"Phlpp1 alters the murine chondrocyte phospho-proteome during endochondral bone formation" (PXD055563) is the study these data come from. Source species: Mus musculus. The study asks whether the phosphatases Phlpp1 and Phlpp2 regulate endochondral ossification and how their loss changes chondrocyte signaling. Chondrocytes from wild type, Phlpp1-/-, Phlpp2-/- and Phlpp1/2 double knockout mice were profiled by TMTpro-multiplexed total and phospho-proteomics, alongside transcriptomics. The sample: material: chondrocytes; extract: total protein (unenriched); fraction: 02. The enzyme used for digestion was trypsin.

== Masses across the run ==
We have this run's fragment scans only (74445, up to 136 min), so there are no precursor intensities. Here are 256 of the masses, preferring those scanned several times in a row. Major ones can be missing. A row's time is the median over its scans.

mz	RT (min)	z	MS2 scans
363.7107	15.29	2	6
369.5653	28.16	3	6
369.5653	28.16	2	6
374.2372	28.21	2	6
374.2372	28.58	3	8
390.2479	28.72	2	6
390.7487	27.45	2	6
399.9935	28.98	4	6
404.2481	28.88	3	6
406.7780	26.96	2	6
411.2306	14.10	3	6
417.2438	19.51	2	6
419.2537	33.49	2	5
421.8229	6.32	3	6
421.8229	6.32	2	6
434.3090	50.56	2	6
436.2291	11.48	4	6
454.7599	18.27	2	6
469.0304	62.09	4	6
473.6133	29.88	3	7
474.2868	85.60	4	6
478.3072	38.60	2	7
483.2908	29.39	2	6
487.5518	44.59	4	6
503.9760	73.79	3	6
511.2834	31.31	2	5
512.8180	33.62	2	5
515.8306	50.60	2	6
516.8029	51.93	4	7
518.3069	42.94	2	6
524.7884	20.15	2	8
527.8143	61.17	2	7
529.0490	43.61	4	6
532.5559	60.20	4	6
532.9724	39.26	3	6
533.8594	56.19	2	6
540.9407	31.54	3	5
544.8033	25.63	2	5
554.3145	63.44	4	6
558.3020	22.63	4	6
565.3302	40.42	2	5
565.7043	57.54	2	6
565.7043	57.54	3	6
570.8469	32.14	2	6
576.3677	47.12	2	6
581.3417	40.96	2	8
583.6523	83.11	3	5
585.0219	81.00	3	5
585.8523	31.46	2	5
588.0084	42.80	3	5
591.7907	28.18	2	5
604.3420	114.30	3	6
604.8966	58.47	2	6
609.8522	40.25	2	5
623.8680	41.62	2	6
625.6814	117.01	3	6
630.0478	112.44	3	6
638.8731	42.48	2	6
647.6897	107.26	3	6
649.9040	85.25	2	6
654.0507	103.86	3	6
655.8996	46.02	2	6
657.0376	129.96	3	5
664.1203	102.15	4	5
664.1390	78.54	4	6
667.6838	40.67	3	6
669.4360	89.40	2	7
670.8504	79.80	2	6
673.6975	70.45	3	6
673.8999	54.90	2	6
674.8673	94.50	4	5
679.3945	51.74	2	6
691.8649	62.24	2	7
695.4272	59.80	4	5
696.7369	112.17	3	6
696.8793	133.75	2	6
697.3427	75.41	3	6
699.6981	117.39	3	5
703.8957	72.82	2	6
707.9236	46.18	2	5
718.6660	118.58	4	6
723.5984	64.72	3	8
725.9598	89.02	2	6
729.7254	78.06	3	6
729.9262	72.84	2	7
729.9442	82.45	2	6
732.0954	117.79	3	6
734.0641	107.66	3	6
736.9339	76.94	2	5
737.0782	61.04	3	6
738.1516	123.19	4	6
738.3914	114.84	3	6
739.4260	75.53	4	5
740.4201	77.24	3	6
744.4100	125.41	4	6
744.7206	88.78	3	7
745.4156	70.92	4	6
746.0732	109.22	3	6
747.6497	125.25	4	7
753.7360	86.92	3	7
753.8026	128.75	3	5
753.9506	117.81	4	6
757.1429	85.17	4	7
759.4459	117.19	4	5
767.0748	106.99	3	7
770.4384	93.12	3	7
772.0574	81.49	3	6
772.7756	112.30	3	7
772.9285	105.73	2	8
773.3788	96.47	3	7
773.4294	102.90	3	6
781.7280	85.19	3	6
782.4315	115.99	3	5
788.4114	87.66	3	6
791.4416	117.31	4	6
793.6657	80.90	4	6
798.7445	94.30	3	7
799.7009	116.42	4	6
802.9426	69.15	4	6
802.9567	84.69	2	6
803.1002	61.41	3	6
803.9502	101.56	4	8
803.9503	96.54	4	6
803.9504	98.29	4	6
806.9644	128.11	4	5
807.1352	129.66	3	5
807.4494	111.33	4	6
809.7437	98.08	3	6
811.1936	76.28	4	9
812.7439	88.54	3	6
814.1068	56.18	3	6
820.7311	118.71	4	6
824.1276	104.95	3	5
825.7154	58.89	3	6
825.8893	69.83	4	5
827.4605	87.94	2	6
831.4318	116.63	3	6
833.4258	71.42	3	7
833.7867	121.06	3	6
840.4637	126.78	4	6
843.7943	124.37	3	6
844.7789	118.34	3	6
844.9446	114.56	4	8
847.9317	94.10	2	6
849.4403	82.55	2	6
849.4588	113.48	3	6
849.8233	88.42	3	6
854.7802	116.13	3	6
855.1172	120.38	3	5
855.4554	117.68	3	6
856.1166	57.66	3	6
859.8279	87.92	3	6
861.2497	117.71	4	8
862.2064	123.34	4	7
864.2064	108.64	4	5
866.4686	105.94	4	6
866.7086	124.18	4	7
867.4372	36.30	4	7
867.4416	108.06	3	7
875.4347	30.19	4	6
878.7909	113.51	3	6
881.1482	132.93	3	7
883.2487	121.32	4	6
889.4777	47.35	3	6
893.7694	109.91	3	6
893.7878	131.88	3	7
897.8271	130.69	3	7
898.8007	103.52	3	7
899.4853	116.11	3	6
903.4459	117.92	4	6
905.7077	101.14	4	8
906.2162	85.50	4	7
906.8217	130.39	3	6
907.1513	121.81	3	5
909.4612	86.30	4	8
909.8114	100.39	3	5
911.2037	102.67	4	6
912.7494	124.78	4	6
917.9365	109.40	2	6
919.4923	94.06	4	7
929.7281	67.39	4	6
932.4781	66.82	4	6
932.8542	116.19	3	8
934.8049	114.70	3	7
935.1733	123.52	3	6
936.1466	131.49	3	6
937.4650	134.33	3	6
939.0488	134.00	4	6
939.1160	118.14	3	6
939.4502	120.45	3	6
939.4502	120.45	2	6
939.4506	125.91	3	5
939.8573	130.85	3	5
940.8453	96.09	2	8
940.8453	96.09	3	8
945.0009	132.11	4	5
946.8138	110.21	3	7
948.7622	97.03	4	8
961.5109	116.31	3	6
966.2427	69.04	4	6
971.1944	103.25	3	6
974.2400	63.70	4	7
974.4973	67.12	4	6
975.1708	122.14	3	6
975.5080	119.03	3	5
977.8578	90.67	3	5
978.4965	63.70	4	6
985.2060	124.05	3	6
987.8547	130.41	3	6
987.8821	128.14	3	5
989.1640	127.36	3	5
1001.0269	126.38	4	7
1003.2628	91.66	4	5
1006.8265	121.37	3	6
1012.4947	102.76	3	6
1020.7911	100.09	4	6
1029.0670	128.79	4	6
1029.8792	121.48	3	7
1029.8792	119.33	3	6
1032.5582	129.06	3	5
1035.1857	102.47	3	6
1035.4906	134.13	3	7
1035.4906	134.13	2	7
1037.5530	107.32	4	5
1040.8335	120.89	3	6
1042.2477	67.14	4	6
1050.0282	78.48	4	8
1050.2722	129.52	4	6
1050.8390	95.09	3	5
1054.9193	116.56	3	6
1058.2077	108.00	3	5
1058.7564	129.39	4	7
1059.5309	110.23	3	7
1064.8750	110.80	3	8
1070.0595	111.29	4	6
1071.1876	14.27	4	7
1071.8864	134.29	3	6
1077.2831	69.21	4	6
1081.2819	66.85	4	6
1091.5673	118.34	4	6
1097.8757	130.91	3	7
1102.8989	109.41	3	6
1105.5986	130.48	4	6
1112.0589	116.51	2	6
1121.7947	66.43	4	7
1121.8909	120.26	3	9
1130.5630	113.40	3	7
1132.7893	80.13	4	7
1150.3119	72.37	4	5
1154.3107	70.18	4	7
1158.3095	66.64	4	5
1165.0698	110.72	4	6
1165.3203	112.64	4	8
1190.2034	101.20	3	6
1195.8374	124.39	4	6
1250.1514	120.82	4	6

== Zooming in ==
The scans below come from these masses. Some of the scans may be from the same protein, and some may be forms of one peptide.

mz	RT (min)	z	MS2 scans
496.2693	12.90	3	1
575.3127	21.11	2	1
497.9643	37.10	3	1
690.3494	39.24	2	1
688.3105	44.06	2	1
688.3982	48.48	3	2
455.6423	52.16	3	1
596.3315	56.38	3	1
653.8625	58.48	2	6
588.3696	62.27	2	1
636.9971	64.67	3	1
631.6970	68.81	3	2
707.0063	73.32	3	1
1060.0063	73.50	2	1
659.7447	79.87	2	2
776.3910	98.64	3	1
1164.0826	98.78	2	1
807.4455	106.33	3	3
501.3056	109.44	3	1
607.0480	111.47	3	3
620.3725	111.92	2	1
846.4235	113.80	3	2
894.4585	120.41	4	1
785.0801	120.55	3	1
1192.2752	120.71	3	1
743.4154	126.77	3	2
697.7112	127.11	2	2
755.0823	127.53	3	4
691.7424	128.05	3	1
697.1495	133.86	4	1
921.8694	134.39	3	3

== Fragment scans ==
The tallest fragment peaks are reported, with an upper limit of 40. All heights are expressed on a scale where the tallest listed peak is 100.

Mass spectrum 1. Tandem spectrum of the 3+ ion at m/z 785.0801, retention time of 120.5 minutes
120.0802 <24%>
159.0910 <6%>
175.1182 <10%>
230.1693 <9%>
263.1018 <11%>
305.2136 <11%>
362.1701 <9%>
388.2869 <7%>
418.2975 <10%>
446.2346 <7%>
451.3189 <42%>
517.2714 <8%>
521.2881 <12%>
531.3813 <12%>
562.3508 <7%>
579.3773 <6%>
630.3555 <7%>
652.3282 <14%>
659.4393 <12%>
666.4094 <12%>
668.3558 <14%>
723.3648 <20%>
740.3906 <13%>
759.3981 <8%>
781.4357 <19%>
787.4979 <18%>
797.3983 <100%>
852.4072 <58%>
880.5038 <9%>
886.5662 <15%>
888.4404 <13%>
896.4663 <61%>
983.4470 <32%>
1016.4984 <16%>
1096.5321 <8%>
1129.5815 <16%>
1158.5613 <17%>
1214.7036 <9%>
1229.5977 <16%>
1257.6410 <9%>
First choice: [TMTpro]-TDFEVFDALMVDSQK[TMTpro]
How sure: secure
Protein: 5'-AMP-activated protein kinase subunit beta-1 (Prkab1, Q9R078)
Assignments: 451.32 (y1); 579.38 (y2); 666.41 (y3); 781.44 (y4); 880.50 (y5); 521.29 (b2); 668.36 (b3); 797.40 (b4); 896.47 (b5); 1158.56 (b7); 1229.60 (b8); 562.35 (y2-17); 263.10 (int. DF); 362.17 (int. VFD); 120.08 (imm(F)); 305.21 (tag ion)
Likely also present: [TMTpro]-LIQQVAQEIWVC[Carbamidomethyl]EK[TMTpro], 3+, precursor 784.78. Ions: 531.38 (b2); 659.44 (b3); 740.39 (y3); 787.50 (b4); 886.57 (b5); 1214.70 (b8)

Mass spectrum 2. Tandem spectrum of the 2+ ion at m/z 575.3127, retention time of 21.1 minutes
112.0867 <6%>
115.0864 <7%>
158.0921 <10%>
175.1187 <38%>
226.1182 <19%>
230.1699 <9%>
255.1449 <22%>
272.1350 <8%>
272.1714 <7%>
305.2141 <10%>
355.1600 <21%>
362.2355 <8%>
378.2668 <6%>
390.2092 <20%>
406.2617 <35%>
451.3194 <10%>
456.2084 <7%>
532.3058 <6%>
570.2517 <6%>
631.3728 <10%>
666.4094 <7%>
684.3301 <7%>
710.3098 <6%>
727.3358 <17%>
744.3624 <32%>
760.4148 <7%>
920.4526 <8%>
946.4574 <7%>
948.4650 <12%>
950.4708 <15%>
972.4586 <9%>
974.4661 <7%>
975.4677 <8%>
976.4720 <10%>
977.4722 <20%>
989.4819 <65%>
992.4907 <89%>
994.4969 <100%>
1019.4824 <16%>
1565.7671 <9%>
First choice: [TMTpro]-TPQETNR
How sure: secure
Protein: Mitogen-activated protein kinase kinase kinase 4 (Map3k4, O08648)
Assignments: 175.12 (y1); 390.21 (y3); 744.36 (y6); 406.26 (b1); 631.37 (b3); 760.41 (b4); 158.09 (y1-17); 272.14 (y2-17); 727.34 (y6-17); 378.27 (a1); 355.16 (int. PQE); 456.21 (int. PQET); 570.25 (int. PQETN); 112.09 (imm(R-17)); 305.21 (tag ion)

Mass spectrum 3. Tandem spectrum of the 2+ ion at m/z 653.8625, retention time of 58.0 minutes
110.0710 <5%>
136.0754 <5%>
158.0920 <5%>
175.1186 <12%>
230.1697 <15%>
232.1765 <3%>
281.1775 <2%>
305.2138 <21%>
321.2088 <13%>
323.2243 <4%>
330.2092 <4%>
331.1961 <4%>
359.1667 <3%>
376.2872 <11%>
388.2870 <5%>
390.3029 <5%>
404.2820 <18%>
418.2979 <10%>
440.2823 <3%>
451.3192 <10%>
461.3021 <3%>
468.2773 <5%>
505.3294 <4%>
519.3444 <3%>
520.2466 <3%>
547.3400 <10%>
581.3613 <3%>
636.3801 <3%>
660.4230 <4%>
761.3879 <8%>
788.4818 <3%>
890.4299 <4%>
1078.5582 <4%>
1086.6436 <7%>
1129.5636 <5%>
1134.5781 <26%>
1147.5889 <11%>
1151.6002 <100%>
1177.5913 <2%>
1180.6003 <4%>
First choice: unidentified

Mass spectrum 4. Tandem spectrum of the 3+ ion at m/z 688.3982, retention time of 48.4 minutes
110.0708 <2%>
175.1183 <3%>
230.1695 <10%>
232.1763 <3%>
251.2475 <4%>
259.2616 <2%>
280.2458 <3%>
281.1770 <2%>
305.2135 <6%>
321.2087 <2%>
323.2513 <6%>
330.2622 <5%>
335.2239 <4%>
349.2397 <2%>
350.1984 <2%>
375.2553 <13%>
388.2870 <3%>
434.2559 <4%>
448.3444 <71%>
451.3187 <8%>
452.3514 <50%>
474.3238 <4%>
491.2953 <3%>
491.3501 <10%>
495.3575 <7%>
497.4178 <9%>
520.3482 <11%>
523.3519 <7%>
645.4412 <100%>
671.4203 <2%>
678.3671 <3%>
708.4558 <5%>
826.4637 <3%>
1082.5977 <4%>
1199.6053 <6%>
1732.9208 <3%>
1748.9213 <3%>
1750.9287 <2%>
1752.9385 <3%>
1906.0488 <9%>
First choice: [TMTpro]-EK[TMTpro]DGTTDSGIK[TMTpro]
How sure: probable
Protein: Pre-mRNA-splicing factor RBM22 (Rbm22, Q8BHS3)
Assignments: 451.32 (y1); 708.46 (y4); 1082.60 (y8); 434.26 (b1); 491.30 (b3^2+); 678.37 (b7^2+); 305.21 (tag ion)

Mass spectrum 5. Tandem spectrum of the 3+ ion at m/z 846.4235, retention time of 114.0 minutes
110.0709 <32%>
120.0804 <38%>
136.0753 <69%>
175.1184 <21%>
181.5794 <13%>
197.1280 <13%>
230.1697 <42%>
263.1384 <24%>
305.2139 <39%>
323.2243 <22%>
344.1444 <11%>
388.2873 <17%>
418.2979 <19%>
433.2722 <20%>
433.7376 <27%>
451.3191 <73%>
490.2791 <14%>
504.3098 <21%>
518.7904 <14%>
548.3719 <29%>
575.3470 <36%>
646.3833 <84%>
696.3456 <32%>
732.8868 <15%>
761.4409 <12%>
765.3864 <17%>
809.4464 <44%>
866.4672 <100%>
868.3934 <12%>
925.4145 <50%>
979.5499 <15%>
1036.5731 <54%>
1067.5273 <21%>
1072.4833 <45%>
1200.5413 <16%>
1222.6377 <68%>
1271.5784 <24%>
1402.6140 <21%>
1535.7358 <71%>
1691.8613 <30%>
First choice: [TMTpro]-QAAAYGLGVMAQFGGDNYRPF
How sure: secure
Protein: Importin-5 (Ipo5, Q8BKC5)
Assignments: 263.14 (y2); 696.35 (y5); 868.39 (y7); 925.41 (y8); 1072.48 (y9); 1200.54 (y10); 1271.58 (y11); 1402.61 (y12); 433.27 (b1); 504.31 (b2); 575.35 (b3); 646.38 (b4); 809.45 (b5); 866.47 (b6); 979.55 (b7); 1036.57 (b8); 120.08 (imm(F)); 136.08 (imm(Y)); 305.21 (tag ion)

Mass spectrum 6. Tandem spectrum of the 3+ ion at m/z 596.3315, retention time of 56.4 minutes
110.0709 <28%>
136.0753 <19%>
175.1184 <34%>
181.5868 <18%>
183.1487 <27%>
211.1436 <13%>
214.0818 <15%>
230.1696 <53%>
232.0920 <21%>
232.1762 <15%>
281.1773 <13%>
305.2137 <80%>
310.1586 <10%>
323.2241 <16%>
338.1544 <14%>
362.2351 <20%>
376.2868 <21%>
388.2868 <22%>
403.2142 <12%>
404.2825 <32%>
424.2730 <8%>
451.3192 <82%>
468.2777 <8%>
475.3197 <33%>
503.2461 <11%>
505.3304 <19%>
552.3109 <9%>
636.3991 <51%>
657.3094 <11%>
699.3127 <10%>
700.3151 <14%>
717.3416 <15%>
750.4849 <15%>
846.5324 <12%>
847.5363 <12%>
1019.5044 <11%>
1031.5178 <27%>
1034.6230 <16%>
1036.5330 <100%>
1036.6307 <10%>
First choice: none found

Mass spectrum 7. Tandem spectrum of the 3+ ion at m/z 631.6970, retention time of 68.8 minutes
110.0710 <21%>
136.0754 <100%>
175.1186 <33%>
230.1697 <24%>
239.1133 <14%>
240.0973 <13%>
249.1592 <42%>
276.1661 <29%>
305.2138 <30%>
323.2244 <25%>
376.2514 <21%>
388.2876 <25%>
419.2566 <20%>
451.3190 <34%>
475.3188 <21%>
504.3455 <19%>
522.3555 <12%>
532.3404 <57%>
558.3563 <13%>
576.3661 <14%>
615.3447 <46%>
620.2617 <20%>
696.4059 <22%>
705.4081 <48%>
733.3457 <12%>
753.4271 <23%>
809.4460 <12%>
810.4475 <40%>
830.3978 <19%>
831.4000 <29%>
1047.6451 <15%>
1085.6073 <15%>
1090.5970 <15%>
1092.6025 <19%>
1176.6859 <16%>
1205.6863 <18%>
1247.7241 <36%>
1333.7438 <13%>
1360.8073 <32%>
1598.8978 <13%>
First choice: YLQQLAEK[TMTpro]PLETR
How sure: secure
Protein: AMP deaminase 2 (Ampd2, Q9DBT5)
Assignments: 175.12 (y1); 276.17 (y2); 615.34 (y5); 1047.65 (y6); 1176.69 (y7); 1247.72 (y8); 1360.81 (y9); 249.16 (a2); 136.08 (imm(Y)); 305.21 (tag ion)

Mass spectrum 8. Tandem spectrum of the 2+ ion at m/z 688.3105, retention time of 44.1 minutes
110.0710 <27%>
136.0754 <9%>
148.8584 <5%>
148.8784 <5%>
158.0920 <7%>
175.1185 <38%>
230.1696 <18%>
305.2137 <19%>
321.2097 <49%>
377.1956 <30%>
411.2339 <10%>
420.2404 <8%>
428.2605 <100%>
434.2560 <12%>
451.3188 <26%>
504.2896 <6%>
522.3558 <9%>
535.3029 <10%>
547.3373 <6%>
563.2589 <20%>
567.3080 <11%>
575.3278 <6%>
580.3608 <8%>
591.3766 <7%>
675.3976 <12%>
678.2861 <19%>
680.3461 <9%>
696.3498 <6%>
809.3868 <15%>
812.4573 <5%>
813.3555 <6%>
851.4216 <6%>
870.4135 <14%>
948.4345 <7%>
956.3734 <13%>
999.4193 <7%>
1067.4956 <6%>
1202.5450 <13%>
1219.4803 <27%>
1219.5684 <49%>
First choice: [TMTpro]-DYN[Deamidated]DADMAR
How sure: secure
Protein: LRP chaperone MESD (Mesd, Q9ERE7)
Assignments: 175.12 (y1); 377.20 (y3); 563.26 (y5); 678.29 (y6); 956.37 (y8); 420.24 (b1); 813.36 (b4); 999.42 (b6); 158.09 (y1-17); 136.08 (imm(Y)); 305.21 (tag ion)

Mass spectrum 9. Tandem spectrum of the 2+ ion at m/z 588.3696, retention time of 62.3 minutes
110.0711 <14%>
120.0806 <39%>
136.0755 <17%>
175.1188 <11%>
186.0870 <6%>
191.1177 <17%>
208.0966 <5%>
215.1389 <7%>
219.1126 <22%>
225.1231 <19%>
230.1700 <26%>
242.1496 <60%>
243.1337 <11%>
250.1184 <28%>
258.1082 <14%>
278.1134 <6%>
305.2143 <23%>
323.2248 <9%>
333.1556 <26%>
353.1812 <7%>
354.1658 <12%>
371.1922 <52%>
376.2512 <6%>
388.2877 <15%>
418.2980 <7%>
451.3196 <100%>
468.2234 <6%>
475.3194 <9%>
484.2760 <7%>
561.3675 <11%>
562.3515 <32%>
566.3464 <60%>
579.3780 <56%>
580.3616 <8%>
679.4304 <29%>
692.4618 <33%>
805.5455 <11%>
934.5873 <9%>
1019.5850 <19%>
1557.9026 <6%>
First choice: LQELIQK[TMTpro]
How sure: favoured
Lower-ranked matches: LQEILQK[TMTpro] [outside chance]
The sequence fits with Ile and with Leu.
Protein: Importin-5 (Ipo5, Q8BKC5) (or a close relative)
Assignments for the leading candidate: 451.32 (y1); 579.38 (y2); 692.46 (y3); 805.55 (y4); 934.59 (y5); 242.15 (b2); 371.19 (b3); 484.28 (b4); 561.37 (y2-18); 562.35 (y2-17); 225.12 (b2-17); 353.18 (b3-18); 354.17 (b3-17); 215.14 (int. EL-28); 243.13 (int. EL); 258.11 (int. QE); 305.21 (tag ion)

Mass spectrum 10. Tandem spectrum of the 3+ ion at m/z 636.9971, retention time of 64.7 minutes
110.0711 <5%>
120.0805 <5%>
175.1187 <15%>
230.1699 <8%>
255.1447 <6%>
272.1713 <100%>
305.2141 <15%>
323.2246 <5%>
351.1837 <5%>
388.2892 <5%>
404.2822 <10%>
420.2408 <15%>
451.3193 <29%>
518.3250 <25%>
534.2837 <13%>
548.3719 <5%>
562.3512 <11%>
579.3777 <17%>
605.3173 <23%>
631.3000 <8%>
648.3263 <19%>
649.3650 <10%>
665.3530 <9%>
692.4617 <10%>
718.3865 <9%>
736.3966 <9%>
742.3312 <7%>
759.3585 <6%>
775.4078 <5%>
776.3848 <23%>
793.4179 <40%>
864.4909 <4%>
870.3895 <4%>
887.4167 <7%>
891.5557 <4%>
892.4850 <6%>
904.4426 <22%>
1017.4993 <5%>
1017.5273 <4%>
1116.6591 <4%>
First choice: [TMTpro]-VNMSGVSSSNGVVDPR
How sure: secure
Protein: Ubiquitin-conjugating enzyme E2 variant 1 (Ube2v1, Q9CZY3)
Assignments: 175.12 (y1); 272.17 (y2); 1017.50 (y10); 404.28 (b1); 518.33 (b2); 649.37 (b3); 736.40 (b4); 793.42 (b5); 892.49 (b6); 255.14 (y2-17); 718.39 (b4-18); 775.41 (b5-18); 776.38 (b5-17); 864.49 (a6); 305.21 (tag ion)

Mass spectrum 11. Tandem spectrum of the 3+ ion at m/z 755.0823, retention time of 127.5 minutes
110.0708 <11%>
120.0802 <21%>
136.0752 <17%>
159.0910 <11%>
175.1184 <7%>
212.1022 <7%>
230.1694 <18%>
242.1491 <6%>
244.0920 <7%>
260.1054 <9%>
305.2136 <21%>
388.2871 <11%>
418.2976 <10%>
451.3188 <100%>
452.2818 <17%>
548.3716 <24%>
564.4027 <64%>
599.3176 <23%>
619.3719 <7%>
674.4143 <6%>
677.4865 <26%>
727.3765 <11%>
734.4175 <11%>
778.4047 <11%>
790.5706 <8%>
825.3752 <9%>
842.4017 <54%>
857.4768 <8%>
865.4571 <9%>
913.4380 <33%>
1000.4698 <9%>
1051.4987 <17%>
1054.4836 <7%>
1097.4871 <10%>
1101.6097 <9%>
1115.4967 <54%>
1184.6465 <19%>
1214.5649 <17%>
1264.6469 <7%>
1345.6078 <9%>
First choice: [TMTpro]-FM[Oxidation]QDASDVMQLLLK[TMTpro]
How sure: secure
Protein: Importin-5 (Ipo5, Q8BKC5)
Assignments: 451.32 (y1); 564.40 (y2); 677.49 (y3); 790.57 (y4); 452.28 (b1); 599.32 (b2); 727.38 (b3); 842.40 (b4); 913.44 (b5); 1000.47 (b6); 1115.50 (b7); 1214.56 (b8); 1345.61 (b9); 778.40 (b4-64); 825.38 (b4-17); 1051.50 (b7-64); 1097.49 (b7-18); 242.15 (int. QL); 244.09 (int. QD); 260.11 (int. MQ); 120.08 (imm(F)); 305.21 (tag ion)

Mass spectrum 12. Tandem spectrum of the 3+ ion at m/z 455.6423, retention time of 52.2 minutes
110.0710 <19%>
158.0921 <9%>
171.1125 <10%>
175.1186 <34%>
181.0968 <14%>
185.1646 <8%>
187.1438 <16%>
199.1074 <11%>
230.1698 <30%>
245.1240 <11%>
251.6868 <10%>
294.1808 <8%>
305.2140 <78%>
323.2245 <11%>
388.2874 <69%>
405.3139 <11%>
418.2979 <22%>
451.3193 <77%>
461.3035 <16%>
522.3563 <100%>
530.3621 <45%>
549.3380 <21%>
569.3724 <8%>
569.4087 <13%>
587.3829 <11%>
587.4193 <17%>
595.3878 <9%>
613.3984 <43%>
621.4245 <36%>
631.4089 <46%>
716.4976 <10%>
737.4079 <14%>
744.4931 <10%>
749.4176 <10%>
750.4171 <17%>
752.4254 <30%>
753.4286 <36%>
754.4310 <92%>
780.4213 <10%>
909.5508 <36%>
First choice: K[TMTpro]PTLVAK[TMTpro]
How sure: probable
Protein: Elongation factor 1-delta (Eef1d, P57776)
Assignments: 451.32 (y1); 522.36 (y2); 621.42 (y3); 530.36 (b2); 631.41 (b3); 744.49 (b4); 716.50 (y4-18); 613.40 (b3-18); 405.31 (a1); 305.21 (tag ion)

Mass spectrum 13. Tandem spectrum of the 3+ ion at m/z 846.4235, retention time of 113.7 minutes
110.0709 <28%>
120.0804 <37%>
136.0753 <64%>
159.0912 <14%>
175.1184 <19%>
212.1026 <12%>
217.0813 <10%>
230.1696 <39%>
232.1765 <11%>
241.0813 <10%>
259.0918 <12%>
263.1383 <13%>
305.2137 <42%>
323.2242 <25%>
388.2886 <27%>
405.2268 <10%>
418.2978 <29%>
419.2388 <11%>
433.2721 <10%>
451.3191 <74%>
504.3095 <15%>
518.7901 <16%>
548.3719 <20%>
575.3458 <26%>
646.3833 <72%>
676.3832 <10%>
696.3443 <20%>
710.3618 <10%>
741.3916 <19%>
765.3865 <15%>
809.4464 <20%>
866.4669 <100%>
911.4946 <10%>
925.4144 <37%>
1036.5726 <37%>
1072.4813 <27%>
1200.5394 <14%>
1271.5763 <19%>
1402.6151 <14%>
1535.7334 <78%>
Same precursor as scan 5 and at about the same time. Recurring here: that scan's b8, y2, y5, y8, y9, y10, y11 and y12.
First choice: [TMTpro]-QAAAYGLGVMAQFGGDNYRPF
How sure: secure
Protein: Importin-5 (Ipo5, Q8BKC5)
Assignments: 263.14 (y2); 419.24 (y3); 696.34 (y5); 925.41 (y8); 1072.48 (y9); 1200.54 (y10); 1271.58 (y11); 1402.62 (y12); 433.27 (b1); 504.31 (b2); 575.35 (b3); 646.38 (b4); 809.45 (b5); 866.47 (b6); 1036.57 (b8); 120.08 (imm(F)); 136.08 (imm(Y)); 305.21 (tag ion)

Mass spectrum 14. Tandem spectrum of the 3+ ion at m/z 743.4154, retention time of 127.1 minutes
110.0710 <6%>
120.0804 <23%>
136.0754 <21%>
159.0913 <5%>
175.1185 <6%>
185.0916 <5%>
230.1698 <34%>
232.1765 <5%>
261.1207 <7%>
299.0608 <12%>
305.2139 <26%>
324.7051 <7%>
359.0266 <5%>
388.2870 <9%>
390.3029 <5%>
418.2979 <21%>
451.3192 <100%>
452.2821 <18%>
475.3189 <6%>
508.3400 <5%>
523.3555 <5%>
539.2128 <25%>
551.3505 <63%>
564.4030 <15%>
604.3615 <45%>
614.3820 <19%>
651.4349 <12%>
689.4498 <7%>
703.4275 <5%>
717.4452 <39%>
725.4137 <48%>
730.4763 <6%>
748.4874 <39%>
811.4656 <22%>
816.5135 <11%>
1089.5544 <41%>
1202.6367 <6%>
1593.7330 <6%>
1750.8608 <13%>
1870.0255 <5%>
First choice: [TMTpro]-FVPYYDLFMPSLK[TMTpro]
How sure: secure
Protein: Importin-5 (Ipo5, Q8BKC5)
Assignments: 451.32 (y1); 564.40 (y2); 651.43 (y3); 748.49 (y4); 452.28 (b1); 551.35 (b2); 811.47 (b4); 1089.55 (b6); 1202.64 (b7); 730.48 (y4-18); 523.36 (a2); 185.09 (int. PS); 261.12 (int. PY); 539.21 (int. PYYD); 120.08 (imm(F)); 136.08 (imm(Y)); 305.21 (tag ion)

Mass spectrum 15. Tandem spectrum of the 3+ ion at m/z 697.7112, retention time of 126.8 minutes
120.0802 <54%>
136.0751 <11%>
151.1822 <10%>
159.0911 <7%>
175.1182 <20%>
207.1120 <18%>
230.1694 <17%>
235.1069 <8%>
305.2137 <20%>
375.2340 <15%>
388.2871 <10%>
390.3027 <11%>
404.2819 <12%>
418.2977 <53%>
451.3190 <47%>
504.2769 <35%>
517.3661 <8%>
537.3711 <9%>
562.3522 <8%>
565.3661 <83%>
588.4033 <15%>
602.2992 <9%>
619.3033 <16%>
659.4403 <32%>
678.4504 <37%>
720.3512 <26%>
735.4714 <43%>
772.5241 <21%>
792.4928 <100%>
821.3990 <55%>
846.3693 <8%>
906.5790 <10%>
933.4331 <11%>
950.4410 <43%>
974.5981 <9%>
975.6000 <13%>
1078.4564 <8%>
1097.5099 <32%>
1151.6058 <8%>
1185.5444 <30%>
First choice: [TMTpro]-VIAALLQTMEDQGNQR
How sure: probable
Protein: Importin-5 (Ipo5, Q8BKC5)
Assignments: 175.12 (y1); 602.30 (y5); 846.37 (y7); 1078.46 (y9); 404.28 (b1); 517.37 (b2); 588.40 (b3); 659.44 (b4); 772.52 (b5); 305.21 (tag ion)
Likely also present: [TMTpro]-LFIGGLSFETTDESLR, 3+, precursor 697.04. Ions: 375.23 (y3); 504.28 (y4); 565.37 (b2); 619.30 (y5); 678.45 (b3); 720.35 (y6); 735.47 (b4); 792.49 (b5); 821.40 (y7); 950.44 (y8); 1097.51 (y9)

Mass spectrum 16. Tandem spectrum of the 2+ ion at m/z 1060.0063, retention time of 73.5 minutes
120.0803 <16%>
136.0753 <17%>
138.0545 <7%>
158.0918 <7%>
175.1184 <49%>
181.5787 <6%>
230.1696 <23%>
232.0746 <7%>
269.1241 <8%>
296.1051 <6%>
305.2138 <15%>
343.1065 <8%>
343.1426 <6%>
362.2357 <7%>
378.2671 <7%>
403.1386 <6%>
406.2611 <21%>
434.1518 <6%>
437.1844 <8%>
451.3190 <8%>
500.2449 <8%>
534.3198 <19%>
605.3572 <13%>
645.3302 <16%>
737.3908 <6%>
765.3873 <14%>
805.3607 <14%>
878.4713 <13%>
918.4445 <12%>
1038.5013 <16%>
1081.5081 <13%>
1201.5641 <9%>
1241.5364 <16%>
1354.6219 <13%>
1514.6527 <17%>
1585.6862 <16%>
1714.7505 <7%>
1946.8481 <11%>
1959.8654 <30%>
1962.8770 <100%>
First choice: [TMTpro]-TQAC[Carbamidomethyl]LC[Carbamidomethyl]YIC[Carbamidomethyl]AGNVER
How sure: secure
Protein: Protein transport protein Sec31A (Sec31a, Q3UPL0)
Assignments: 175.12 (y1); 645.33 (y6); 805.36 (y7); 918.44 (y8); 1081.51 (y9); 1241.54 (y10); 1354.62 (y11); 1514.65 (y12); 1585.69 (y13); 406.26 (b1); 534.32 (b2); 605.36 (b3); 765.39 (b4); 878.47 (b5); 1038.50 (b6); 1201.56 (b7); 158.09 (y1-17); 500.24 (y4-17); 378.27 (a1); 737.39 (a4); 232.07 (int. AC[Carbamidomethyl]); 403.14 (int. C[Carbamidomethyl]AGN); 434.15 (int. C[Carbamidomethyl]LC[Carbamidomethyl]); 437.18 (int. LC[Carbamidomethyl]Y); 136.08 (imm(Y)); 305.21 (tag ion)

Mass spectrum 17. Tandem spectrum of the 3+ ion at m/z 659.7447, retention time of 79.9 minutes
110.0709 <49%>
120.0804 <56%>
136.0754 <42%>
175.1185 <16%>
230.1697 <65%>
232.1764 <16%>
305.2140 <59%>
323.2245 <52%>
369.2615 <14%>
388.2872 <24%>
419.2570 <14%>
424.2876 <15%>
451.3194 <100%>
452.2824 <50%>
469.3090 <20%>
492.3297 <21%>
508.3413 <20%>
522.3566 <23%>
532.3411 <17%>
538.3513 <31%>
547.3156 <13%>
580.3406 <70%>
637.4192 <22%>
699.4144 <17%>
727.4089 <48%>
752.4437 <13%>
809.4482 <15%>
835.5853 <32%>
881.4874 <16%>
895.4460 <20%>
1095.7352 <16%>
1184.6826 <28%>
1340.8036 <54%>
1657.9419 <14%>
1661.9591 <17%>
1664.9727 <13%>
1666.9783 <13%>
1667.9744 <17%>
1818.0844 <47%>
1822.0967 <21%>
First choice: [TMTpro]-K[TMTpro]VFIEDVSK[TMTpro]
How sure: secure
Protein: Argininosuccinate synthase (Ass1, P16460)
Assignments: 451.32 (y1); 538.35 (y2); 637.42 (y3); 752.44 (y4); 881.49 (y5); 369.26 (b1^2+); 492.33 (b3^2+); 1340.80 (b6); 120.08 (imm(F)); 305.21 (tag ion)

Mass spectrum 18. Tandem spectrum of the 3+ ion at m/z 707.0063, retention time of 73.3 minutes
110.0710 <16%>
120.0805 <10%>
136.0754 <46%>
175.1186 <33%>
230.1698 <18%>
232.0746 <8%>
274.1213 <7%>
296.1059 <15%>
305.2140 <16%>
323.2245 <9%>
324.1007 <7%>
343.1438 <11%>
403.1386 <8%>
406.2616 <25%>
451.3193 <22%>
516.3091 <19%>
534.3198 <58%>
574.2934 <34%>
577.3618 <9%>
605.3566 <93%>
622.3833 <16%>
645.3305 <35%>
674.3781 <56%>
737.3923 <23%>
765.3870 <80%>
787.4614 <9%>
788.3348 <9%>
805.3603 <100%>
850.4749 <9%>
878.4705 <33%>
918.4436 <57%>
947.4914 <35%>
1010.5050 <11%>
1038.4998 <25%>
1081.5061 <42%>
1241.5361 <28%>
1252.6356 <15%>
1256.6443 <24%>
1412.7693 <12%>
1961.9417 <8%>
The same neutral mass as scan 16, at another charge and at about the same time. Recurring here: scan 16's b5, b6, y1, y6, y7, y8, y9 and y10.
First choice: [TMTpro]-TQAC[Carbamidomethyl]LC[Carbamidomethyl]YIC[Carbamidomethyl]AGNVER
How sure: secure
Protein: Protein transport protein Sec31A (Sec31a, Q3UPL0)
Assignments: 175.12 (y1); 574.29 (y5); 645.33 (y6); 805.36 (y7); 918.44 (y8); 1081.51 (y9); 1241.54 (y10); 406.26 (b1); 534.32 (b2); 605.36 (b3); 765.39 (b4); 878.47 (b5); 1038.50 (b6); 788.33 (y7-17); 516.31 (b2-18); 577.36 (a3); 737.39 (a4); 850.47 (a5); 1010.51 (a6); 232.07 (int. AC[Carbamidomethyl]); 274.12 (int. C[Carbamidomethyl]L); 296.11 (int. C[Carbamidomethyl]Y-28); 324.10 (int. C[Carbamidomethyl]Y); 403.14 (int. C[Carbamidomethyl]AGN); 136.08 (imm(Y)); 305.21 (tag ion)

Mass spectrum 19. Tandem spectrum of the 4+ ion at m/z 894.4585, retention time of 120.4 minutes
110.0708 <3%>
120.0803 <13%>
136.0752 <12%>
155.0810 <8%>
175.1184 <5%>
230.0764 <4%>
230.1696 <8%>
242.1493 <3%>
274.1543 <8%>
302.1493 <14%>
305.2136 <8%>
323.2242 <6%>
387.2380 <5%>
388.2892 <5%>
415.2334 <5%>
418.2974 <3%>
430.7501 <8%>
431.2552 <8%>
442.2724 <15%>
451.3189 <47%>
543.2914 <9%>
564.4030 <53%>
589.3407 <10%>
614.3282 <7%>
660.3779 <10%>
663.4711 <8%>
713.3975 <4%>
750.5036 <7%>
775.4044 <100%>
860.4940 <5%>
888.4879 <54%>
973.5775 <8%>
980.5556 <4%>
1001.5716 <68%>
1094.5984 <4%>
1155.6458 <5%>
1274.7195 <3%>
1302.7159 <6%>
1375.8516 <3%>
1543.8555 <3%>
First choice: [TMTpro]-HFADLLPGFLQAVNDSC[Carbamidomethyl]YQNDDSVLK[TMTpro]
How sure: secure
Protein: Importin-5 (Ipo5, Q8BKC5)
Assignments: 451.32 (y1); 564.40 (y2); 663.47 (y3); 750.50 (y4); 980.56 (y6); 1094.60 (y7); 442.27 (b1); 589.34 (b2); 660.38 (b3); 775.40 (b4); 888.49 (b5); 1001.57 (b6); 1155.65 (b8); 1302.72 (b9); 1543.86 (b11); 860.49 (a5); 973.58 (a6); 1274.72 (a9); 155.08 (int. PG); 230.08 (int. ND); 242.15 (int. LQ); 302.15 (int. PGF); 415.23 (int. LPGF); 543.29 (int. PGFLQ); 614.33 (int. PGFLQA); 110.07 (imm(H)); 120.08 (imm(F)); 136.08 (imm(Y)); 305.21 (tag ion)

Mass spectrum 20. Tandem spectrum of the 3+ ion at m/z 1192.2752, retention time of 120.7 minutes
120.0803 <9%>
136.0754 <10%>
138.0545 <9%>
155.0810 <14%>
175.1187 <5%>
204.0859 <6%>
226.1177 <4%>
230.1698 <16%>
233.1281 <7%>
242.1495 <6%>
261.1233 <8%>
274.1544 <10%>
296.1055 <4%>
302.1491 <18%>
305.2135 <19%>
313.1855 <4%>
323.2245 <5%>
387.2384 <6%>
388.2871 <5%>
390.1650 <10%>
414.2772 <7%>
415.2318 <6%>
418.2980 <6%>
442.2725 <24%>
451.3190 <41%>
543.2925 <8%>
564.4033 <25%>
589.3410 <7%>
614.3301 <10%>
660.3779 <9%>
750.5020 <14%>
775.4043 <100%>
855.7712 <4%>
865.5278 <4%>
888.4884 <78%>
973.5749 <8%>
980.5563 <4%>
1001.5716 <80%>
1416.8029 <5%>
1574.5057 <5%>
The same neutral mass as scan 19, at another charge and at about the same time. The peaks in common include that scan's b3, b4, b5, b6, y1, y2, y4 and y6.
First choice: [TMTpro]-HFADLLPGFLQAVNDSC[Carbamidomethyl]YQNDDSVLK[TMTpro]
How sure: probable
Protein: Importin-5 (Ipo5, Q8BKC5)
Assignments: 451.32 (y1); 564.40 (y2); 750.50 (y4); 865.53 (y5); 980.56 (y6); 442.27 (b1); 589.34 (b2); 660.38 (b3); 775.40 (b4); 888.49 (b5); 1001.57 (b6); 414.28 (a1); 973.57 (a6); 155.08 (int. PG); 242.15 (int. LQ); 302.15 (int. PGF); 313.19 (int. LQA); 415.23 (int. LPGF); 543.29 (int. PGFLQ); 614.33 (int. PGFLQA); 120.08 (imm(F)); 136.08 (imm(Y)); 305.21 (tag ion)

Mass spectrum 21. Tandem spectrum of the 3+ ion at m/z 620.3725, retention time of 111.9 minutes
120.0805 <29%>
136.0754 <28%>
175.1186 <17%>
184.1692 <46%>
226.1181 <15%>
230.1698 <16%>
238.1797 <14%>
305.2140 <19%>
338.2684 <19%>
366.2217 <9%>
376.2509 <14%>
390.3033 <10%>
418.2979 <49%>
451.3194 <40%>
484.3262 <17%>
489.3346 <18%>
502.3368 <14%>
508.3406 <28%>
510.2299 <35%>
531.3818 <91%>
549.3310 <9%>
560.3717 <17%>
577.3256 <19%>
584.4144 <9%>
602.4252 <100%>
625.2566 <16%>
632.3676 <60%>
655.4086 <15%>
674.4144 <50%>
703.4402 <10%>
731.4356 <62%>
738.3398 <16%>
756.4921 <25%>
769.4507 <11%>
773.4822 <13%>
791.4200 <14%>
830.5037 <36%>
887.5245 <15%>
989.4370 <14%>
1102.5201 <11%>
First choice: [TMTpro]-GNVGVVLFNFGK[TMTpro]
How sure: secure
Protein: Isoform 2 of Deoxyuridine 5'-triphosphate nucleotidohydrolase (Dut, Q9CQ43-2) (or a close relative)
Assignments: 451.32 (y1); 508.34 (y2); 655.41 (y3); 769.45 (y4); 632.37 (b4); 731.44 (b5); 830.50 (b6); 703.44 (a5); 120.08 (imm(F)); 305.21 (tag ion)
Likely also present: [TMTpro]-LLPQLSYLDGYDR, 3+, precursor 619.67. Ions: 175.12 (y1); 510.23 (y4); 531.38 (b2); 625.26 (y5); 738.34 (y6); 756.49 (b4)

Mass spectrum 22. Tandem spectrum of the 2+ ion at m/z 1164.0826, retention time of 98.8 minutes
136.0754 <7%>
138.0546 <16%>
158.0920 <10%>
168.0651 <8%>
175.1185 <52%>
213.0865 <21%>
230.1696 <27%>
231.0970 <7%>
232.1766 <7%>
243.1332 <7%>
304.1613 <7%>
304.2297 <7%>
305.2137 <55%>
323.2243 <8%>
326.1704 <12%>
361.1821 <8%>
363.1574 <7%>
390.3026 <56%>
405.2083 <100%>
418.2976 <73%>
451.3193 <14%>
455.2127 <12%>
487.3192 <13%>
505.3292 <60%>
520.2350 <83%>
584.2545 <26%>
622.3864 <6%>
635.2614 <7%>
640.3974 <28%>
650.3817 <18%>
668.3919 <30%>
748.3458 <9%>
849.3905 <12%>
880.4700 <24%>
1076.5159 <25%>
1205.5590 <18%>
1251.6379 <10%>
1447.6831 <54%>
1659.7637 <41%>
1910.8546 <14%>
First choice: [TMTpro]-ISYPDLEEVQTLDDTER
How sure: secure
Protein: Isoform 2 of Deoxyuridine 5'-triphosphate nucleotidohydrolase (Dut, Q9CQ43-2) (or a close relative)
Assignments: 175.12 (y1); 304.16 (y2); 405.21 (y3); 520.24 (y4); 635.26 (y5); 748.35 (y6); 849.39 (y7); 1076.52 (y9); 1205.56 (y10); 1447.68 (y12); 1659.76 (y14); 418.30 (b1); 505.33 (b2); 668.39 (b3); 880.47 (b5); 1251.64 (b8); 158.09 (y1-17); 487.32 (b2-18); 650.38 (b3-18); 390.30 (a1); 640.40 (a3); 213.09 (int. PD); 231.10 (int. TE); 243.13 (int. LE); 326.17 (int. PDL); 455.21 (int. PDLE); 584.25 (int. PDLEE); 136.08 (imm(Y)); 305.21 (tag ion)

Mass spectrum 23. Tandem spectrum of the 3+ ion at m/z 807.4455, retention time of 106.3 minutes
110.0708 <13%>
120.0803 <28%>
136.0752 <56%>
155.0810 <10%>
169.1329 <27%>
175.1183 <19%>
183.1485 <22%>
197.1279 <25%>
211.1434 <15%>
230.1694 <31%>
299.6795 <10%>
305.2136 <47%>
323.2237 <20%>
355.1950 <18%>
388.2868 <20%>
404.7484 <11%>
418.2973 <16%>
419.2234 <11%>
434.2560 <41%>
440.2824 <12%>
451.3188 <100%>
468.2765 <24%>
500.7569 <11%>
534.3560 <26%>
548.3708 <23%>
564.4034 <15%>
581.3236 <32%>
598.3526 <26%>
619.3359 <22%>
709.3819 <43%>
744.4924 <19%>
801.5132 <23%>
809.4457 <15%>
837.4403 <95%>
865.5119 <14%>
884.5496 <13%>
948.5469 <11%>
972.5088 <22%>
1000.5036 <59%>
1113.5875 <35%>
First choice: [TMTpro]-EFQQYLPVVM[Oxidation]GPLM[Oxidation]K[TMTpro]
How sure: secure
Protein: Importin-5 (Ipo5, Q8BKC5)
Assignments: 451.32 (y1); 598.35 (y2); 299.68 (y2^2+); 404.75 (y4^2+); 865.51 (y5); 434.26 (b1); 581.32 (b2); 709.38 (b3); 837.44 (b4); 1000.50 (b5); 1113.59 (b6); 534.36 (y2-64); 744.49 (y4-64); 801.51 (y5-64); 948.55 (y6-64); 809.45 (a4); 972.51 (a5); 155.08 (int. GP); 169.13 (int. PV-28); 183.15 (int. LP-28); 197.13 (int. PV); 211.14 (int. LP); 120.08 (imm(F)); 136.08 (imm(Y)); 305.21 (tag ion)

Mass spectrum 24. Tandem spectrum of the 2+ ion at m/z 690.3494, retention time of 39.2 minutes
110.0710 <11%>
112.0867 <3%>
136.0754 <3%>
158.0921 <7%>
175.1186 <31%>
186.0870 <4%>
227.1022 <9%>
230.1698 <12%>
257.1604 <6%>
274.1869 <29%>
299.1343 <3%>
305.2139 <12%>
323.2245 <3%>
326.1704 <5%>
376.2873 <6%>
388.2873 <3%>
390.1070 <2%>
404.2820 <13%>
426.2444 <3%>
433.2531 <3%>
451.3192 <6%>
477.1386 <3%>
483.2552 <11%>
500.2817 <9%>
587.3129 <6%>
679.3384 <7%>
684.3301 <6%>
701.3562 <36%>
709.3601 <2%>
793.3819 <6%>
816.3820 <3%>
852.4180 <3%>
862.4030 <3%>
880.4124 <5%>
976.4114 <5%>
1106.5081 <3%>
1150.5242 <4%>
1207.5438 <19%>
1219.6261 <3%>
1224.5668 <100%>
First choice: [TMTpro]-VC[Carbamidomethyl]DNSPEVR
How sure: secure
Protein: Importin-5 (Ipo5, Q8BKC5)
Assignments: 175.12 (y1); 274.19 (y2); 500.28 (y4); 587.31 (y5); 701.36 (y6); 816.38 (y7); 976.41 (y8); 404.28 (b1); 679.34 (b3); 793.38 (b4); 880.41 (b5); 1106.51 (b7); 158.09 (y1-17); 257.16 (y2-17); 483.26 (y4-17); 684.33 (y6-17); 862.40 (b5-18); 376.29 (a1); 852.42 (a5); 227.10 (int. PE); 299.13 (int. NSP); 326.17 (int. PEV); 390.11 (int. C[Carbamidomethyl]DN); 477.14 (int. C[Carbamidomethyl]DNS); 112.09 (imm(R-17)); 305.21 (tag ion)

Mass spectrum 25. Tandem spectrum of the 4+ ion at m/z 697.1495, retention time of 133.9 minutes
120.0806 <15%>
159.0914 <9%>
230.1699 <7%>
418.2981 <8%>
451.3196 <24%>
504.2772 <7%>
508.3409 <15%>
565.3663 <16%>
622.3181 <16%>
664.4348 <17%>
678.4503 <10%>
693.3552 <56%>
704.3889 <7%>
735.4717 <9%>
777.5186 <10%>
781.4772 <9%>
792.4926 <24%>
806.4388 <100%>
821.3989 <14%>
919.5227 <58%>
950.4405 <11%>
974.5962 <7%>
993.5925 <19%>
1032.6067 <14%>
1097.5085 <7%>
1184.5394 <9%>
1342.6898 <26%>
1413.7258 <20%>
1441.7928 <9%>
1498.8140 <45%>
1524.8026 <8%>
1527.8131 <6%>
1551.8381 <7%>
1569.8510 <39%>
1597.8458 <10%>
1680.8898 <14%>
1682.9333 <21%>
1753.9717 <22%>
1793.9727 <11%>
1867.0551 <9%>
First choice: [TMTpro]-MADAIILAIAGGQELLAQTQK[TMTpro] + a sodium ion in place of a proton (+21.982 Da) (site open)
How sure: probable
Protein: Protein transport protein Sec31A (Sec31a, Q3UPL0)
Assignments: 451.32 (y1); 1441.79 (y10); 1498.81 (y11); 1569.85 (y12); 1682.93 (y13); 1753.97 (y14); 1867.06 (y15); 622.32 (b3); 693.36 (b4); 806.44 (b5); 919.52 (b6); 1032.61 (b7); 1680.89 (b14); 1793.97 (b15); 974.60 (y6-18); 1551.84 (y12-18)

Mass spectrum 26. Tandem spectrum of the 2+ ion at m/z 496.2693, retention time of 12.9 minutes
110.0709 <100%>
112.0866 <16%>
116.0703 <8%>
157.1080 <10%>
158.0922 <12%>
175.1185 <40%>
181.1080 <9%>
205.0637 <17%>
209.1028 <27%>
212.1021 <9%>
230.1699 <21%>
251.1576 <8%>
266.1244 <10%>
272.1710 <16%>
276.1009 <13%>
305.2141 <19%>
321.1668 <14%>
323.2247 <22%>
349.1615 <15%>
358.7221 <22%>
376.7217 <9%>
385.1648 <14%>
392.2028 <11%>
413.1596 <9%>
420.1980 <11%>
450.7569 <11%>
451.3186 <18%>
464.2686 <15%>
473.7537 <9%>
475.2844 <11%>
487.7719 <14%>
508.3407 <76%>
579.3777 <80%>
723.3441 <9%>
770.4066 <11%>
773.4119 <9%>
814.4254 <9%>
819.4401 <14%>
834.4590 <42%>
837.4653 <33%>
First choice: M[Oxidation]GAHAGK[TMTpro]
How sure: secure
Protein: Pre-mRNA-splicing factor RBM22 (Rbm22, Q8BHS3)
Assignments: 451.32 (y1); 508.34 (y2); 579.38 (y3); 358.72 (y4^2+); 205.06 (b2); 276.10 (b3); 413.16 (b4); 212.10 (b3-64); 349.16 (b4-64); 420.20 (b5-64); 385.16 (a4); 464.27 (precursor-64^2+); 181.11 (int. AH-28); 209.10 (int. AH); 266.12 (int. GAH); 110.07 (imm(H)); 305.21 (tag ion)

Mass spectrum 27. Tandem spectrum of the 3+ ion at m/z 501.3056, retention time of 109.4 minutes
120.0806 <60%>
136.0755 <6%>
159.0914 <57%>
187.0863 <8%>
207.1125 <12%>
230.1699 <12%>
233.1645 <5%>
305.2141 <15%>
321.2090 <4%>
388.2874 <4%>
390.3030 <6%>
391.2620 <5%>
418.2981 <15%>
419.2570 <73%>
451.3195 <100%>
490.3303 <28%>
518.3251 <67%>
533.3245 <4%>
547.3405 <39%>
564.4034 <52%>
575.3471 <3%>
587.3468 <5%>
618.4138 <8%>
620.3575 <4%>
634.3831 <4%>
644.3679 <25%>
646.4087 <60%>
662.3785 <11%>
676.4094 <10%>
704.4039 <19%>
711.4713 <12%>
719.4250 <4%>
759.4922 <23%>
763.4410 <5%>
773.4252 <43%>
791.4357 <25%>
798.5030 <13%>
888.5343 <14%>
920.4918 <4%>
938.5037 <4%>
First choice: [TMTpro]-NVWSFLK[TMTpro]
How sure: secure
Protein: Protein transport protein Sec31A (Sec31a, Q3UPL0)
Assignments: 451.32 (y1); 564.40 (y2); 711.47 (y3); 798.50 (y4); 419.26 (b1); 518.33 (b2); 704.40 (b3); 791.44 (b4); 938.50 (b5); 533.32 (y6-18^2+); 773.43 (b4-18); 920.49 (b5-18); 391.26 (a1); 490.33 (a2); 676.41 (a3); 763.44 (a4); 120.08 (imm(F)); 159.09 (imm(W)); 305.21 (tag ion)

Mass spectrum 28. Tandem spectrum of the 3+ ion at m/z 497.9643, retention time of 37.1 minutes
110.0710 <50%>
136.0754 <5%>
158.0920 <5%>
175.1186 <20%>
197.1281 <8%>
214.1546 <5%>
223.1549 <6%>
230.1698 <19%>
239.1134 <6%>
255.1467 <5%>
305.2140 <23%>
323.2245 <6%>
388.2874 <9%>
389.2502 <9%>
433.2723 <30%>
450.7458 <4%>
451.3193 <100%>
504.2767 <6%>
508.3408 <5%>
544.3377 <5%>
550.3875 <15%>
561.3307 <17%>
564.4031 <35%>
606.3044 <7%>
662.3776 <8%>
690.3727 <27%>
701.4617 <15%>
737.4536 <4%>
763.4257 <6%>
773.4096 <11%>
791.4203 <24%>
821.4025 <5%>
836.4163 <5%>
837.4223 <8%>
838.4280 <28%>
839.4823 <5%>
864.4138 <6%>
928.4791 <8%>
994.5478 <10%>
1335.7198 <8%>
First choice: [TMTpro]-QQETHLK[TMTpro]
How sure: secure
Protein: Alpha-taxilin (Txlna, Q6PAM1)
Assignments: 451.32 (y1); 564.40 (y2); 701.46 (y3); 433.27 (b1); 561.33 (b2); 690.37 (b3); 791.42 (b4); 928.48 (b5); 773.41 (b4-18); 662.38 (a3); 763.43 (a4); 239.11 (int. TH); 110.07 (imm(H)); 305.21 (tag ion)

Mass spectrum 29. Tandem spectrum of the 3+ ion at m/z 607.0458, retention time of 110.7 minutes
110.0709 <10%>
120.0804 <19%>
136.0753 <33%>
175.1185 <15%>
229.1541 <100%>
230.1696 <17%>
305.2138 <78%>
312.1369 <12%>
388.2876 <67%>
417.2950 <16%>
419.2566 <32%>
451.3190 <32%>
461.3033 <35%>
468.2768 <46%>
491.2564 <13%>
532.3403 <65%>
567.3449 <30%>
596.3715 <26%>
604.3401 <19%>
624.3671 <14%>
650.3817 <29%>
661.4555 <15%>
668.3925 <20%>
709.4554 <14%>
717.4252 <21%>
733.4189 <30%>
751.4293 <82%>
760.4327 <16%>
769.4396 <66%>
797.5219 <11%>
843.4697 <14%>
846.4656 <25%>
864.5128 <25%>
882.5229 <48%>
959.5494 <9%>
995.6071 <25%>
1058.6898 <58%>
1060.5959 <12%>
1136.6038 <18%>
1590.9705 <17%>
First choice: [TMTpro]-YVTTLLYK[TMTpro]PI
How sure: secure
Protein: 5'-AMP-activated protein kinase subunit beta-1 (Prkab1, Q9R078) (or a close relative)
Assignments: 229.15 (y2); 661.46 (y3); 468.28 (b1); 567.34 (b2); 668.39 (b3); 769.44 (b4); 882.52 (b5); 995.61 (b6); 1590.97 (b8); 650.38 (b3-18); 751.43 (b4-18); 864.51 (b5-18); 596.37 (int. YK[TMTpro]); 709.46 (int. LYK[TMTpro]); 136.08 (imm(Y)); 305.21 (tag ion)

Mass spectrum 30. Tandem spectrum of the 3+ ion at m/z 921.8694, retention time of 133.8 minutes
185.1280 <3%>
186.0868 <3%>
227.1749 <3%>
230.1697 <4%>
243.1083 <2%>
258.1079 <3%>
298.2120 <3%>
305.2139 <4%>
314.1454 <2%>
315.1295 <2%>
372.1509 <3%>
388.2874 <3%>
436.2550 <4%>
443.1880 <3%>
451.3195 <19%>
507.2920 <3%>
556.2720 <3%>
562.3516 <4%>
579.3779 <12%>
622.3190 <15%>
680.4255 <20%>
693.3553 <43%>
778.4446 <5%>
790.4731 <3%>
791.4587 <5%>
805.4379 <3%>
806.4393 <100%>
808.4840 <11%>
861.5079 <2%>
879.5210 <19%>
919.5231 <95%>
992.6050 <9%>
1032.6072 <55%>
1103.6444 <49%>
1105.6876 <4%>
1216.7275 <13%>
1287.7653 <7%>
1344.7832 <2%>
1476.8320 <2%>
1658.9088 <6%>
Compared with scan 25, this peptide measures about 21.98 Da lighter. The peaks in common include that scan's b3, b4, b5, b6, b7 and y1. Shifted by that mass: scan 25's b14 to 1658.91, y11 to 1476.83.
First choice: [TMTpro]-MADAIILAIAGGQELLAQTQK[TMTpro]
How sure: secure
Protein: Protein transport protein Sec31A (Sec31a, Q3UPL0)
Assignments: 451.32 (y1); 579.38 (y2); 680.43 (y3); 808.48 (y4); 879.52 (y5); 992.61 (y6); 1105.69 (y7); 1476.83 (y11); 436.26 (b1); 507.29 (b2); 622.32 (b3); 693.36 (b4); 806.44 (b5); 919.52 (b6); 1032.61 (b7); 1103.64 (b8); 1216.73 (b9); 1287.77 (b10); 1344.78 (b11); 1658.91 (b14); 562.35 (y2-17); 790.47 (y4-18); 791.46 (y4-17); 861.51 (y5-18); 778.44 (a5); 185.13 (int. AI); 186.09 (int. GQ); 227.17 (int. II); 243.11 (int. GGQ); 258.11 (int. QE); 298.21 (int. AII); 314.15 (int. AGGQ); 315.13 (int. GQE); 372.15 (int. GGQE); 305.21 (tag ion)

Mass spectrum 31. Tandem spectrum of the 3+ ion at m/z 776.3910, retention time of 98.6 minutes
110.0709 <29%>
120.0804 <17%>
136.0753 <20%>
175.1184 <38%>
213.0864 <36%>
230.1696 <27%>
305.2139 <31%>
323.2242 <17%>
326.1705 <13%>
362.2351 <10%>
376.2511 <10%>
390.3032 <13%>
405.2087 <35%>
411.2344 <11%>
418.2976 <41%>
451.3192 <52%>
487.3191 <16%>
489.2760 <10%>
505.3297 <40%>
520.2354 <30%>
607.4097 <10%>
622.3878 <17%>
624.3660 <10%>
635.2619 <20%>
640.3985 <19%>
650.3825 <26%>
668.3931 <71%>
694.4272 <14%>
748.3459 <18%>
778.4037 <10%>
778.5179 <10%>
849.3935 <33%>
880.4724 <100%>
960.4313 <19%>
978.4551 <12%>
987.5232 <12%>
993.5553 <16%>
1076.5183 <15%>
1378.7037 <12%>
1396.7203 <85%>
The same neutral mass as scan 22, at another charge and at about the same time. The peaks in common include scan 22's b5, y1, y3, y4, y5, y6, y7 and y9.
First choice: [TMTpro]-ISYPDLEEVQTLDDTER
How sure: secure
Protein: Isoform 2 of Deoxyuridine 5'-triphosphate nucleotidohydrolase (Dut, Q9CQ43-2) (or a close relative)
Assignments: 175.12 (y1); 405.21 (y3); 520.24 (y4); 635.26 (y5); 748.35 (y6); 849.39 (y7); 1076.52 (y9); 418.30 (b1); 505.33 (b2); 668.39 (b3); 880.47 (b5); 993.56 (b6); 960.43 (y8-17); 487.32 (b2-18); 650.38 (b3-18); 390.30 (a1); 640.40 (a3); 213.09 (int. PD); 326.17 (int. PDL); 136.08 (imm(Y)); 305.21 (tag ion)

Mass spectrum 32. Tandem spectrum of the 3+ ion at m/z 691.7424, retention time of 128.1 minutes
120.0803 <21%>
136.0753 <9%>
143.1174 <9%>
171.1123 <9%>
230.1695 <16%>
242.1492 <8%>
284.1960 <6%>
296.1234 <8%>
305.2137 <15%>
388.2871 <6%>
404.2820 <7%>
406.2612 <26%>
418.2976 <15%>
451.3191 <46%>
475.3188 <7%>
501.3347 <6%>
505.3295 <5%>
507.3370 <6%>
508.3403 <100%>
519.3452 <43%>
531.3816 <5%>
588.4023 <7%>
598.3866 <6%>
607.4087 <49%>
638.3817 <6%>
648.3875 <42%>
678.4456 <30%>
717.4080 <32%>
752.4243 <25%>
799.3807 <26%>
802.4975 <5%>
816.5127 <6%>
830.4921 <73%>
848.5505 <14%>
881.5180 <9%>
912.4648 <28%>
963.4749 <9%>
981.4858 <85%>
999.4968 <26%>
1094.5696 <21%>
First choice: [TMTpro]-TIEC[Trioxidation]ISLIGLAVGK[TMTpro]
How sure: probable
Protein: Importin-5 (Ipo5, Q8BKC5)
Assignments: 451.32 (y1); 508.34 (y2); 607.41 (y3); 678.45 (y4); 848.55 (y6); 406.26 (b1); 519.35 (b2); 648.39 (b3); 799.38 (b4); 912.46 (b5); 999.50 (b6); 501.33 (b2-18); 981.49 (b6-18); 1094.57 (b7-18); 143.12 (int. IG-28); 171.11 (int. IG); 242.15 (int. GLA); 284.20 (int. LIG); 305.21 (tag ion)

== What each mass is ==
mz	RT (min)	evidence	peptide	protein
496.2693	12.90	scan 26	M[Oxidation]GAHAGK[TMTpro]	Rbm22
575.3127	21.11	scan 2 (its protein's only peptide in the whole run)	[TMTpro]-TPQETNR	Map3k4 (rests on one peptide)
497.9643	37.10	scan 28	[TMTpro]-QQETHLK[TMTpro]	Txlna
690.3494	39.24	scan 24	[TMTpro]-VC[Carbamidomethyl]DNSPEVR	Ipo5
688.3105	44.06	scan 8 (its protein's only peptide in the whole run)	[TMTpro]-DYN[Deamidated]DADMAR	Mesd (rests on one peptide)
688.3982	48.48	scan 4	[TMTpro]-EK[TMTpro]DGTTDSGIK[TMTpro]	Rbm22
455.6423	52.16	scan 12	K[TMTpro]PTLVAK[TMTpro]	Eef1d
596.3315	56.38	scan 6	not assigned	-
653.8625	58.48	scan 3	not assigned	-
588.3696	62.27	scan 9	LQELIQK[TMTpro] (I or L uncertain)	Ipo5 (or a close relative)
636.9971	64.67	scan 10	[TMTpro]-VNMSGVSSSNGVVDPR	Ube2v1
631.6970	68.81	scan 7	YLQQLAEK[TMTpro]PLETR	Ampd2
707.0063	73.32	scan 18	[TMTpro]-TQAC[Carbamidomethyl]LC[Carbamidomethyl]YIC[Carbamidomethyl]AGNVER	Sec31a
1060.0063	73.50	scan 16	[TMTpro]-TQAC[Carbamidomethyl]LC[Carbamidomethyl]YIC[Carbamidomethyl]AGNVER	Sec31a
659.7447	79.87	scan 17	[TMTpro]-K[TMTpro]VFIEDVSK[TMTpro]	Ass1
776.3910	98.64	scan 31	[TMTpro]-ISYPDLEEVQTLDDTER	Dut (or a close relative)
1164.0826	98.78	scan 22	[TMTpro]-ISYPDLEEVQTLDDTER	Dut (or a close relative)
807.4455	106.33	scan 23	[TMTpro]-EFQQYLPVVM[Oxidation]GPLM[Oxidation]K[TMTpro]	Ipo5
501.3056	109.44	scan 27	[TMTpro]-NVWSFLK[TMTpro]	Sec31a
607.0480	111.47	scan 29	[TMTpro]-YVTTLLYK[TMTpro]PI	Prkab1 (or a close relative)
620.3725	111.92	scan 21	[TMTpro]-GNVGVVLFNFGK[TMTpro]	Dut (or a close relative)
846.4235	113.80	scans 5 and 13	[TMTpro]-QAAAYGLGVMAQFGGDNYRPF	Ipo5
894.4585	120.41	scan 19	[TMTpro]-HFADLLPGFLQAVNDSC[Carbamidomethyl]YQNDDSVLK[TMTpro]	Ipo5
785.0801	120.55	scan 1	[TMTpro]-TDFEVFDALMVDSQK[TMTpro]	Prkab1
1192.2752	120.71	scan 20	[TMTpro]-HFADLLPGFLQAVNDSC[Carbamidomethyl]YQNDDSVLK[TMTpro]	Ipo5
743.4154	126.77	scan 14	[TMTpro]-FVPYYDLFMPSLK[TMTpro]	Ipo5
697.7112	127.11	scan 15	[TMTpro]-VIAALLQTMEDQGNQR	Ipo5
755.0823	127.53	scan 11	[TMTpro]-FM[Oxidation]QDASDVMQLLLK[TMTpro]	Ipo5
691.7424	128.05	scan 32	[TMTpro]-TIEC[Trioxidation]ISLIGLAVGK[TMTpro]	Ipo5
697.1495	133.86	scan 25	[TMTpro]-MADAIILAIAGGQELLAQTQK[TMTpro] and a sodium ion in place of a proton (+21.982 Da), position not fixed by the fragments	Sec31a
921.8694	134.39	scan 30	[TMTpro]-MADAIILAIAGGQELLAQTQK[TMTpro]	Sec31a

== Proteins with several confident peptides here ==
- Scans 1 and 29: 2 peptides of 5'-AMP-activated protein kinase subunit beta-1 (Prkab1, Q9R078). These scans cover residues 158-172 and 261-270 of its 270 residues. 1 of the peptides could also come from a close relative.
- Scans 4 and 26: 2 peptides of Pre-mRNA-splicing factor RBM22 (Rbm22, Q8BHS3). These scans cover residues 314-324 and 410-416 of its 420 residues.
- Scans 5, 9, 11, 13, 14, 15, 19, 20, 23, 24 and 32: 9 peptides of Importin-5 (Ipo5, Q8BKC5). These scans cover residues 213-238, 442-457, 497-503, 527-539, 557-570, 573-586, 618-632 and 914-943 of its 1097 residues. 1 of the peptides could also come from a close relative.
- Scans 16, 18, 25, 27 and 30: 3 peptides of Protein transport protein Sec31A (Sec31a, Q3UPL0). These scans cover residues 471-477, 594-614 and 685-699 of its 1230 residues.
- Scans 21, 22 and 31: 2 peptides of Isoform 2 of Deoxyuridine 5'-triphosphate nucleotidohydrolase (Dut, Q9CQ43-2). These scans cover residues 143-154 and 173-189 of its 200 residues. Each could also come from a close relative.